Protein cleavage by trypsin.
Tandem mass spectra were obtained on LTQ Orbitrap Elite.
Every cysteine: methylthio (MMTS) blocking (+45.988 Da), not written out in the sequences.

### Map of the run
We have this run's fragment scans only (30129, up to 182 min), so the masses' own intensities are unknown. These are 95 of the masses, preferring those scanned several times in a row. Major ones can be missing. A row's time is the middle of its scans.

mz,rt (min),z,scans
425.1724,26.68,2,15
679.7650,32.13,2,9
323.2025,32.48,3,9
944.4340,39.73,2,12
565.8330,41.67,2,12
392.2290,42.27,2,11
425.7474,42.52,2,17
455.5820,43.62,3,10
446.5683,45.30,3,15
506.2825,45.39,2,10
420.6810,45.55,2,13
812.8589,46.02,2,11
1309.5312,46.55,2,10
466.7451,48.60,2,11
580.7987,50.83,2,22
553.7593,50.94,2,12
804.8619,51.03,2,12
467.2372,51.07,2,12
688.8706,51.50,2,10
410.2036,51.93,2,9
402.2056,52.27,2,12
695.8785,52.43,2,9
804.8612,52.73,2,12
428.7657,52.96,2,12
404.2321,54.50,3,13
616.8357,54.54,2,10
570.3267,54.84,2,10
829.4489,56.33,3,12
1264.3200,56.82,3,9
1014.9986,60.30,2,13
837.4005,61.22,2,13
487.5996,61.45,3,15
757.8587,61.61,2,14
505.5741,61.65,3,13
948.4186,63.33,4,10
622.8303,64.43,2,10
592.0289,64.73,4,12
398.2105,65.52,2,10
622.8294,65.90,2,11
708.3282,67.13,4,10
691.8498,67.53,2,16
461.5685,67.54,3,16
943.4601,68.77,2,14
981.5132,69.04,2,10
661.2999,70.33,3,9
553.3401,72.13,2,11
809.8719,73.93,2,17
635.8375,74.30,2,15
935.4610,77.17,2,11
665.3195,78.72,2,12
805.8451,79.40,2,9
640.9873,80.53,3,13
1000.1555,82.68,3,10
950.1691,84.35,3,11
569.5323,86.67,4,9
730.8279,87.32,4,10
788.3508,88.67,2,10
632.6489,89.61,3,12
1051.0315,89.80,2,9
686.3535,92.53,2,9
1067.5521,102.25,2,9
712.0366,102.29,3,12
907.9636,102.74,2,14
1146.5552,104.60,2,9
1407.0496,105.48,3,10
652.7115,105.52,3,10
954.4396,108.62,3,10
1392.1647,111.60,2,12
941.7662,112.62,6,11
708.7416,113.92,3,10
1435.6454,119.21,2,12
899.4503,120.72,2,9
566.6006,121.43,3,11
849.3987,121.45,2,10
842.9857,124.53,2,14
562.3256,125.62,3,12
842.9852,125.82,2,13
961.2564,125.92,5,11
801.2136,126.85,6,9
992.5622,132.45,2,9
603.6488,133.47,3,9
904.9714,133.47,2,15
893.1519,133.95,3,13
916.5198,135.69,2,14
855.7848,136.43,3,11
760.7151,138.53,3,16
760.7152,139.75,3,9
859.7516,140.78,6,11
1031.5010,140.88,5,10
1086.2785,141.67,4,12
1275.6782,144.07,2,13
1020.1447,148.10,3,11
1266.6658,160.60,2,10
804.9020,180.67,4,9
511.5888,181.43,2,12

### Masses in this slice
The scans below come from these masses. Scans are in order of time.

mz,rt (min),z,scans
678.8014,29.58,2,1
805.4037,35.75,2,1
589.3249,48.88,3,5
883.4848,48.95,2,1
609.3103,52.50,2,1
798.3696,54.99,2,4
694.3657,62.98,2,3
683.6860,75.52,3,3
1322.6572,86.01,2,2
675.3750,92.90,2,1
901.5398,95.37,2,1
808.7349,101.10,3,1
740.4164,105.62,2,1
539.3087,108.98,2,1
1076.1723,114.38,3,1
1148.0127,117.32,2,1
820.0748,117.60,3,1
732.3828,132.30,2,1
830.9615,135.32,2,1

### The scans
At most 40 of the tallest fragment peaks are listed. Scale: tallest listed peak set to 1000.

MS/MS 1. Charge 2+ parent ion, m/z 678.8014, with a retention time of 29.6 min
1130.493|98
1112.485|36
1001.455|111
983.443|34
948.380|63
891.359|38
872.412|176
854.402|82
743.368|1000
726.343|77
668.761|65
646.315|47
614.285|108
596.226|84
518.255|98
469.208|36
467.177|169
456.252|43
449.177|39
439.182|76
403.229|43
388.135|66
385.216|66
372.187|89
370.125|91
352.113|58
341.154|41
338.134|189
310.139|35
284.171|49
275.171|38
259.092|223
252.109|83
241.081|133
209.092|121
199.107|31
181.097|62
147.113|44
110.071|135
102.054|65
Proposed peptides:
1. EPEEEPQDQQK	firm
Marked peaks: 743.368 is y6, 259.092 is internal-EE, 338.134 is b3-18, 872.412 is y7, 467.177 is b4-18, 241.081 is internal-EE-18, 209.092 is b2-18, 1001.455 is y8, 614.285 is y10^2, 1130.493 is y9, 518.255 is y4, 370.125 is internal-EEE-18, 372.187 is y6^2, 596.226 is b5-18, 854.402 is y7-18, 726.343 is y6-17, 385.216 is y3-18, 388.135 is internal-EEE, 102.054 is a1, 646.315 is y5, 147.113 is y1, 403.229 is y3, 275.171 is y2, 1112.485 is y9-18, 983.443 is y8-18, 199.107 is a2

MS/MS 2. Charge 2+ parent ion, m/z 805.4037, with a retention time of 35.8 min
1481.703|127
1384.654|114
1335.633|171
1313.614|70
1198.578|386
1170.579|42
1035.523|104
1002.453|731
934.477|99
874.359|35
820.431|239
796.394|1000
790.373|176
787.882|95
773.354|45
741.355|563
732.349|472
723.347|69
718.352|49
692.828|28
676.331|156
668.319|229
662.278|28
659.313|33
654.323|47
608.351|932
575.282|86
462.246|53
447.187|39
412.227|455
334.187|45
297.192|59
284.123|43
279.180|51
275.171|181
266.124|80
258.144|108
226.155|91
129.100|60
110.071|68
Proposed peptides: no reliable match

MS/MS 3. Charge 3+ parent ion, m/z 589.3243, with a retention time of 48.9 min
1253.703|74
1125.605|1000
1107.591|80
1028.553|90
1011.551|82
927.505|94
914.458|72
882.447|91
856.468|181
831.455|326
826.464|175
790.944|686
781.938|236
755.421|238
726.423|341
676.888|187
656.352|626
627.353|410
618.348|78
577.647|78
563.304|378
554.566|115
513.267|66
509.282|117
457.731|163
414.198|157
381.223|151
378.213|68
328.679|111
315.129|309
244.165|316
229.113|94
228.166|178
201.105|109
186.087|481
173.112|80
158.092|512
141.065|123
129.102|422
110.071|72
Proposed peptides:
1. NAEVVKPTATVFQHPK	firm
Marked peaks: 1125.605 is y10, 790.944 is y14^2, 656.352 is y5, 158.092 is a2, 186.087 is b2, 129.102 is y1-18, 627.353 is y11^2, 563.304 is y10^2, 726.423 is y13^2, 244.165 is y2, 315.129 is b3, 755.421 is y6, 781.938 is y14-18^2, 676.888 is y12^2, 856.468 is y7, 826.464 is y15^2, 414.198 is b4, 381.223 is y3, 509.282 is y4, 328.679 is y5^2, 927.505 is y8, 1028.553 is y9, 1011.551 is b10, 1107.591 is y10-18, 618.348 is y11-18^2, 1253.703 is y11, 110.071 is imm(H), 378.213 is y6^2, 513.267 is b5

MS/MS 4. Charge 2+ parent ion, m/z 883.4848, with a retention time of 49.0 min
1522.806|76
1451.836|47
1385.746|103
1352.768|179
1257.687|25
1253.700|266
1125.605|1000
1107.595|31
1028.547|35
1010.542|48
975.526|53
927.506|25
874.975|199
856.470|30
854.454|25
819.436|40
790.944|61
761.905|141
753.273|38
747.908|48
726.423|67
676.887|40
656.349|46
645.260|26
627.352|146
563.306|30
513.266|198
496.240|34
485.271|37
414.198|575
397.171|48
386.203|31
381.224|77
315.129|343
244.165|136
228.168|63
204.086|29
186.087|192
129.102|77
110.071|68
Same neutral mass as scan 3, in a different charge state and at about the same time. The peaks in common include scan 3's y9, y10, y10^2, y11, y11^2, y12^2, y13^2 and y14^2.
Proposed peptides:
1. NAEVVKPTATVFQHPK	firm
Marked peaks: 1125.605 is y10, 414.198 is b4, 315.129 is b3, 1253.700 is y11, 874.975 is precursor-17^2, 513.266 is b5, 186.087 is b2, 1352.768 is y12, 627.352 is y11^2, 761.905 is b14^2, 244.165 is y2, 1385.746 is b13, 129.102 is y1-18, 381.224 is y3, 1522.806 is b14, 110.071 is imm(H), 726.423 is y13^2, 790.944 is y14^2, 1010.542 is y9-18, 397.171 is b4-17, 1451.836 is y13, 656.349 is y5, 676.887 is y12^2, 485.271 is a5, 1028.547 is y9, 496.240 is b5-17, 386.203 is a4, 1107.595 is y10-18, 856.470 is y7, 563.306 is y10^2, 1257.687 is b12, 927.506 is y8

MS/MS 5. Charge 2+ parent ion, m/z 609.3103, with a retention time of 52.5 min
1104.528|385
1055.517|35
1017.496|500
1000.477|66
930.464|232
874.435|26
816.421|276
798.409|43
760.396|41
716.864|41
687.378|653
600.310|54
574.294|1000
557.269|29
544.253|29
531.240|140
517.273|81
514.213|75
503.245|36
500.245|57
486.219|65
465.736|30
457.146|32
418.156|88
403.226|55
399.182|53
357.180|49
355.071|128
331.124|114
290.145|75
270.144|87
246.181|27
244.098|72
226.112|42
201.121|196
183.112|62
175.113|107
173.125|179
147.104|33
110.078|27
Proposed peptides:
1. LSSNEIGNIDR	firm
Marked peaks: 574.294 is y5, 687.378 is y6, 1017.496 is y9, 1104.528 is y10, 816.421 is y7, 930.464 is y8, 201.121 is b2, 531.240 is b5, 331.124 is internal-SNE, 418.156 is internal-SSNE, 270.144 is b3-18, 517.273 is y4, 290.145 is y2, 514.213 is b5-17, 1000.477 is y9-17, 183.112 is b2-18, 500.245 is y4-17, 403.226 is y3, 798.409 is y7-18, 503.245 is a5, 465.736 is y8^2, 544.253 is y10-17^2, 557.269 is y5-17

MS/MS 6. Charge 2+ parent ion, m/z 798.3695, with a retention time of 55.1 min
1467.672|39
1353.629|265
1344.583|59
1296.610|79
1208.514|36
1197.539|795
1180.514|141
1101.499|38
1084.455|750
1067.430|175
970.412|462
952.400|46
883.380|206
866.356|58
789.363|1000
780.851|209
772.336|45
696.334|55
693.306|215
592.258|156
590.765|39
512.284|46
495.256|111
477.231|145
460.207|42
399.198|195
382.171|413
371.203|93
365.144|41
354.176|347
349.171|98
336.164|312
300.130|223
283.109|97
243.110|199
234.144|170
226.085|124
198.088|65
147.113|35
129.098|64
Proposed peptides: unassigned

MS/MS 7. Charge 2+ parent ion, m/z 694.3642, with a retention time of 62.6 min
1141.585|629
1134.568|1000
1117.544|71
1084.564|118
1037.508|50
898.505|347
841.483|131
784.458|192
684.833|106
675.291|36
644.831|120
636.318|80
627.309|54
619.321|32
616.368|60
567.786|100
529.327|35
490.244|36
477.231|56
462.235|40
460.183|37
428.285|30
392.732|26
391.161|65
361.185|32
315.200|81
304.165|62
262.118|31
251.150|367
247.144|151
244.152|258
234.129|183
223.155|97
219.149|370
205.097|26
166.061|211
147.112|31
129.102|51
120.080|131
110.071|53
Proposed peptides:
1. VFGGEGGPASTLAPK	firm
Marked peaks: 1141.585 is y13, 219.149 is a2, 898.505 is y10, 784.458 is y8, 247.144 is b2, 120.080 is imm(F), 841.483 is y9, 644.831 is y14^2, 1084.564 is y12, 315.200 is y3, 636.318 is y14-17^2, 391.161 is internal-FGGE, 304.165 is b3, 616.368 is y6, 129.102 is y1-18, 529.327 is y5, 361.185 is b4, 147.112 is y1, 262.118 is internal-FGG, 428.285 is y4, 392.732 is y8^2, 205.097 is internal-FG

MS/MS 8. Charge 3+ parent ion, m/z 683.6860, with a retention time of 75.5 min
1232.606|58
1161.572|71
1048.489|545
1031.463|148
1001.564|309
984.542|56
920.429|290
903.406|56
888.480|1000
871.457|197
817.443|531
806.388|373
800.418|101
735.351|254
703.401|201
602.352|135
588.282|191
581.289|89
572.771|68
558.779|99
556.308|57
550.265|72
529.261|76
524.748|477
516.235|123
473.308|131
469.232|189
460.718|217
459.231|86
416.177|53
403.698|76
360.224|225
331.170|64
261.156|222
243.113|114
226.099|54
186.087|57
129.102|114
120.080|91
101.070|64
Proposed peptides:
1. KMAQEFANQLANTEIVNK	firm
Marked peaks: 888.480 is y8, 1048.489 is b9, 817.443 is y7, 524.748 is b9^2, 806.388 is b7, 1001.564 is y9, 920.429 is b8, 735.351 is b6, 360.224 is y3, 261.156 is y2, 460.718 is b8^2, 703.401 is y6, 871.457 is y8-17, 588.282 is b5, 1031.463 is b9-17, 602.352 is y5, 473.308 is y4, 516.235 is b9-17^2, 243.113 is b2-17, 129.102 is y1-18, 800.418 is y7-17, 120.080 is imm(F), 581.289 is b10^2, 403.698 is b7^2, 1161.572 is b10, 572.771 is b10-17^2, 101.070 is imm(Q), 1232.606 is b11, 186.087 is internal-AN, 556.308 is y10-18^2, 984.542 is y9-17, 903.406 is b8-17, 416.177 is internal-ANTE

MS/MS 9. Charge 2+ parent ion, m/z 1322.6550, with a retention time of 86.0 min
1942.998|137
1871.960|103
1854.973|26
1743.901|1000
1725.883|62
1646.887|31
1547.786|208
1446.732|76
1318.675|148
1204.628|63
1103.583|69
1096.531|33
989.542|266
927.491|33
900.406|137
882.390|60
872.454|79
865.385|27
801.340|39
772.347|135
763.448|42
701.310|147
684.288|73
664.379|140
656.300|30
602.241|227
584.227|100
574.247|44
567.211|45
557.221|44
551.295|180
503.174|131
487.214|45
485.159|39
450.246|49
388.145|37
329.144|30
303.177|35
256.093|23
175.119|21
Proposed peptides:
1. DSANDVVAQPVTQNTNPEVITFQR via the M+1 peak	firm
Marked peaks: 1743.901 is y15, 989.542 is y8, 602.241 is b6, 1547.786 is y13, 551.295 is y4, 1318.675 is y11, 701.310 is b7, 664.379 is y5, 1942.998 is y17, 900.406 is b9, 772.347 is b8, 503.174 is b5, 1871.960 is y16, 584.227 is b6-18, 872.454 is y15^2, 1446.732 is y12, 684.288 is b7-17, 1103.583 is y9, 1204.628 is y10, 1725.883 is y15-18, 882.390 is b9-18, 450.246 is y3, 574.247 is a6, 763.448 is y6, 485.159 is b5-18, 388.145 is b4, 303.177 is y2, 1096.531 is b11, 329.144 is internal-NDV, 256.093 is b3-18, 175.119 is y1

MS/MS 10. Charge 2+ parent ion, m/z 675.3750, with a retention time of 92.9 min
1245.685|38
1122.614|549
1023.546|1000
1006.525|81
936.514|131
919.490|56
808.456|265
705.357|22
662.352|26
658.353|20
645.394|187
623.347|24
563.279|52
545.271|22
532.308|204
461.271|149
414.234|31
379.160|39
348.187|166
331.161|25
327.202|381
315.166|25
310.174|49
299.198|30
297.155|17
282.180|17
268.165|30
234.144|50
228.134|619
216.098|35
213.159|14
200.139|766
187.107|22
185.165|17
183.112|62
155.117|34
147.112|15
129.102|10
Proposed peptides:
1. NLVSQYLALNSK	firm
Marked peaks: 1023.546 is y9, 200.139 is a2, 228.134 is b2, 1122.614 is y10, 327.202 is b3, 808.456 is y7, 532.308 is y5, 645.394 is y6, 348.187 is y3, 461.271 is y4, 936.514 is y8, 1006.525 is y9-17, 919.490 is y8-17, 234.144 is y2, 310.174 is b3-17, 379.160 is internal-SQY, 216.098 is internal-SQ, 414.234 is b4, 315.166 is internal-VSQ, 331.161 is y3-17, 187.107 is internal-VS, 705.357 is b6, 297.155 is internal-VSQ-18, 185.165 is internal-LV-28, 147.112 is y1, 213.159 is internal-LV, 129.102 is y1-18

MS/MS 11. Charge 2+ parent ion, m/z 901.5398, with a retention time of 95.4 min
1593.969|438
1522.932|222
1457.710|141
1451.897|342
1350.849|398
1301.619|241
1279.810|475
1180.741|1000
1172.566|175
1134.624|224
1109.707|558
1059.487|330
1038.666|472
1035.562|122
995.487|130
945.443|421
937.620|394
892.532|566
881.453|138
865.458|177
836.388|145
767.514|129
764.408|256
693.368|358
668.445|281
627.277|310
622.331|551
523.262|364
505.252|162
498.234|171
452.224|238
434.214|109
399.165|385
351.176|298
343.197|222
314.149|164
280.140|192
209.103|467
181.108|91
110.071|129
Proposed peptides:
1. HAAATAVAATGIVPLVLAR	firm
Marked peaks: 1180.741 is y12, 892.532 is precursor-18^2, 1109.707 is y11, 622.331 is b7, 1279.810 is y13, 1038.666 is y10, 209.103 is b2, 1593.969 is y17, 1350.849 is y14, 937.620 is y9, 523.262 is b6, 693.368 is b8, 1451.897 is y15, 351.176 is b4, 668.445 is y6, 764.408 is b9, 452.224 is b5, 1134.624 is b13, 343.197 is internal-ATAV, 1522.932 is y16, 280.140 is b3, 865.458 is b10, 505.252 is b6-18, 110.071 is imm(H), 767.514 is y7, 1035.562 is b12, 434.214 is b5-18, 181.108 is a2

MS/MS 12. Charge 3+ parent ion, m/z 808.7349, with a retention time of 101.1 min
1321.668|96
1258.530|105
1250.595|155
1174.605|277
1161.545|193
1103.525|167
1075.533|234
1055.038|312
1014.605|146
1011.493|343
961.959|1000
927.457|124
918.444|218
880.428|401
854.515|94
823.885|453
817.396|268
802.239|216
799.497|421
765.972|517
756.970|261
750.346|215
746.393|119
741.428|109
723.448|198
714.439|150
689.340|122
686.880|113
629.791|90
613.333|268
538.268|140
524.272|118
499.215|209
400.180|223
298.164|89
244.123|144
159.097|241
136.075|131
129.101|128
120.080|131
Proposed peptides:
1. GQLFRPDNFVFGQTGAGNNWAK	good
Marked peaks: 1174.605 is b10, 817.396 is y8, 1075.533 is b9, 918.444 is y9, 1103.525 is y11, 1250.595 is y12, 538.268 is b9^2, 120.080 is imm(F), 129.101 is y1-18, 689.340 is y6, 1321.668 is b11

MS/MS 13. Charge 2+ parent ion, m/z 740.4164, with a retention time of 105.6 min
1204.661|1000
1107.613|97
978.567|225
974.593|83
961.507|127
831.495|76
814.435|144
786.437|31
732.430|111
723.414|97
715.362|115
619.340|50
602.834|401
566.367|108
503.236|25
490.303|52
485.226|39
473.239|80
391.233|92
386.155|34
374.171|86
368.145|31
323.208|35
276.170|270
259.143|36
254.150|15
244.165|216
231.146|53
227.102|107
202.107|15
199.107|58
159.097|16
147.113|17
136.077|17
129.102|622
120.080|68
Proposed peptides:
1. FKPEFVLEVFPK	firm
Marked peaks: 1204.661 is y10, 129.102 is y1-18, 602.834 is y10^2, 276.170 is b2, 978.567 is y8, 244.165 is y2, 715.362 is internal-PEFVLE, 732.430 is y6, 227.102 is internal-PE, 1107.613 is y9, 391.233 is y3, 374.171 is internal-PEF, 473.239 is internal-PEFV, 831.495 is y7, 120.080 is imm(F), 199.107 is internal-PE-28, 490.303 is y4, 619.340 is y5, 259.143 is b2-17, 147.113 is y1

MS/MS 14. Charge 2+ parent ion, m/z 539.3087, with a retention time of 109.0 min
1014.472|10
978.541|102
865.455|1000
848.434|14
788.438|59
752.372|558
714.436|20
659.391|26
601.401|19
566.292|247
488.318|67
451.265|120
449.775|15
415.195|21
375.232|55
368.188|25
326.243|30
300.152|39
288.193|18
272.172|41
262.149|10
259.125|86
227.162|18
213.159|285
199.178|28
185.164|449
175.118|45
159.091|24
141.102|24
Proposed peptides:
1. VILWDYLR	firm
Marked peaks: 865.455 is y6, 752.372 is y5, 185.164 is a2, 213.159 is b2, 566.292 is y4, 451.265 is y3, 978.541 is y7, 175.118 is y1, 326.243 is b3, 159.091 is imm(W), 415.195 is internal-LWD, 848.434 is y6-17

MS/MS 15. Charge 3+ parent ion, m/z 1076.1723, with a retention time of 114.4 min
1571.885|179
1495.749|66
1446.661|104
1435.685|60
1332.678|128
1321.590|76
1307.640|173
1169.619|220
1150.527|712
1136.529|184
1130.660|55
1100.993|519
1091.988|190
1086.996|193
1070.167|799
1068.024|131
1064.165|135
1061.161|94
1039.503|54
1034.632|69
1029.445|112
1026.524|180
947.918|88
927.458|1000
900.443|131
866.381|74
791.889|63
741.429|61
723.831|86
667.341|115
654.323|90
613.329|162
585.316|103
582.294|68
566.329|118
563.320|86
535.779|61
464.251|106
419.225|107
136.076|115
Proposed peptides:
1. ISRVEAEDLGVYYCFQGSHVPYTFGGGTK	firm
Marked peaks: 927.458 is y9, 1070.167 is precursor-18^3, 1150.527 is b20^2, 1100.993 is b19^2, 1169.619 is b11, 1091.988 is b19-18^2, 1026.524 is y10, 1307.640 is y13, 900.443 is b8, 1332.678 is b12, 667.341 is y7, 136.076 is imm(Y), 1029.445 is y18^2, 419.225 is y5, 585.316 is b11^2, 654.323 is y13^2, 947.918 is y17^2, 1321.590 is y24^2, 866.381 is y16^2, 582.294 is y11^2, 1495.749 is b13, 791.889 is y15^2, 535.779 is b10^2, 1435.685 is y14

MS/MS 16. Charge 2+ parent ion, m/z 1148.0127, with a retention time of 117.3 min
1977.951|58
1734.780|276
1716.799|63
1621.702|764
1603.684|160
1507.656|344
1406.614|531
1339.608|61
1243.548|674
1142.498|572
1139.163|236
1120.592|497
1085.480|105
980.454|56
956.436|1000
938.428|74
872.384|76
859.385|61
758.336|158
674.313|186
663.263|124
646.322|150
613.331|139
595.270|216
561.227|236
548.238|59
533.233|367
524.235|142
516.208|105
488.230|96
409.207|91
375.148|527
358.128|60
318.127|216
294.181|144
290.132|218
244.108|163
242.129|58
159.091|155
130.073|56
Proposed peptides:
1. WMGWINTYTGEPTYADDFK	good
Marked peaks: 956.436 is y8, 1621.702 is y14, 1243.548 is y11, 1142.498 is y10, 1406.614 is y12, 375.148 is b3, 533.233 is a4, 1507.656 is y13, 1734.780 is y15, 561.227 is b4, 290.132 is a2, 318.127 is b2, 595.270 is y5, 674.313 is b5, 244.108 is internal-GW, 1603.684 is y14-18, 758.336 is y6, 159.091 is imm(W), 294.181 is y2, 524.235 is y4, 663.263 is internal-PTYADD, 1085.480 is y9, 488.230 is internal-MGWI, 409.207 is y3, 938.428 is y8-18, 859.385 is y7, 548.238 is internal-PTYAD

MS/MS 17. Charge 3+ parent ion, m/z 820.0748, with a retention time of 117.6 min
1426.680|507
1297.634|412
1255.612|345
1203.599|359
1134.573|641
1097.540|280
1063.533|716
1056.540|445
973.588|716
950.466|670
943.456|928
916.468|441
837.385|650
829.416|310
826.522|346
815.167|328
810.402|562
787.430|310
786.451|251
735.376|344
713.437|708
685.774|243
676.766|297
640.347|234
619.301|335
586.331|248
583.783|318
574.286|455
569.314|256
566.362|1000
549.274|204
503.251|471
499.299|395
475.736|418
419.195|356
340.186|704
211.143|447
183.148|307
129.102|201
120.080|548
Proposed peptides:
1. HSQQLNEIFSAFLNDQSPQVR	good
Marked peaks: 943.456 is y8, 950.466 is b8, 837.385 is b7, 120.080 is imm(F), 1056.540 is y9, 475.736 is b8^2, 499.299 is y4, 1203.599 is y10, 419.195 is b7^2, 1255.612 is b11, 619.301 is b11-18^2, 583.783 is b10-18^2, 829.416 is y7, 1097.540 is b9, 586.331 is y5, 549.274 is b9^2

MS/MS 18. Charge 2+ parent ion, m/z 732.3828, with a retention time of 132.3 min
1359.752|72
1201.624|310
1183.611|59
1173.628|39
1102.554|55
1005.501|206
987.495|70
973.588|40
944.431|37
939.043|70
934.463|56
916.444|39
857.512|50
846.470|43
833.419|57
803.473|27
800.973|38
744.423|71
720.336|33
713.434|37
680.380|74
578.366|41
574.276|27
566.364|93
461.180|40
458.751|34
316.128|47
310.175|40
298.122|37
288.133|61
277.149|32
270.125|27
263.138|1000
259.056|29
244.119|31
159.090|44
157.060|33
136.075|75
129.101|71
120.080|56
Proposed peptides:
1. KEWFELTAPVPF	firm
Marked peaks: 263.138 is y2, 1201.624 is b10, 1005.501 is b8, 744.423 is y7, 987.495 is b8-18, 288.133 is internal-EW-28, 1183.611 is b10-18, 833.419 is b6, 934.463 is b7, 120.080 is imm(F), 1102.554 is b9, 316.128 is internal-EW, 159.090 is imm(W), 1173.628 is a10, 720.336 is b5

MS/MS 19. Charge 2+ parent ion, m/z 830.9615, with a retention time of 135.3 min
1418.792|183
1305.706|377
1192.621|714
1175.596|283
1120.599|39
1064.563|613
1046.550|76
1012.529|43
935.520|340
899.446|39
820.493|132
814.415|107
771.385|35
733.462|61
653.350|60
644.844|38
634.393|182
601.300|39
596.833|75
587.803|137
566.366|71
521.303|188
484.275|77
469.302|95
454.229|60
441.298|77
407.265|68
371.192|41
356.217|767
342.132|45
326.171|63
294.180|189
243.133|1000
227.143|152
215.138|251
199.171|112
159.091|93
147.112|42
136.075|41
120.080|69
Proposed peptides:
1. IELLQEDSVLNIFK	firm
Marked peaks: 243.133 is b2, 356.217 is b3, 1192.621 is y10, 1064.563 is y9, 1305.706 is y11, 935.520 is y8, 1175.596 is y10-17, 215.138 is a2, 294.180 is y2, 521.303 is y4, 1418.792 is y12, 634.393 is y5, 587.803 is y10-18^2, 820.493 is y7, 469.302 is b4, 484.275 is internal-ELLQ, 1046.550 is y9-18, 120.080 is imm(F), 407.265 is y3, 733.462 is y6, 653.350 is y11^2, 147.112 is y1, 371.192 is internal-LQE, 644.844 is y11-17^2

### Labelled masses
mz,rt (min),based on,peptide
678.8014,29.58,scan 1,EPEEEPQDQQK
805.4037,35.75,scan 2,unlabelled
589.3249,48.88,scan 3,NAEVVKPTATVFQHPK
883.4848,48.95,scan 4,NAEVVKPTATVFQHPK
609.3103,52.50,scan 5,LSSNEIGNIDR
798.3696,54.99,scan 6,unlabelled
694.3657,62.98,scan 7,VFGGEGGPASTLAPK
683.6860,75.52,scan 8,KMAQEFANQLANTEIVNK
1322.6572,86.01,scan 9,DSANDVVAQPVTQNTNPEVITFQR via the M+1 peak
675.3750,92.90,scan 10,NLVSQYLALNSK
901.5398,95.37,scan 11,HAAATAVAATGIVPLVLAR
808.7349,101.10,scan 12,GQLFRPDNFVFGQTGAGNNWAK
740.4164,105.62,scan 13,FKPEFVLEVFPK
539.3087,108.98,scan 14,VILWDYLR
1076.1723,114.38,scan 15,ISRVEAEDLGVYYCFQGSHVPYTFGGGTK
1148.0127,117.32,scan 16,WMGWINTYTGEPTYADDFK
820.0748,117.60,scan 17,HSQQLNEIFSAFLNDQSPQVR
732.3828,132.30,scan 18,KEWFELTAPVPF
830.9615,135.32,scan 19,IELLQEDSVLNIFK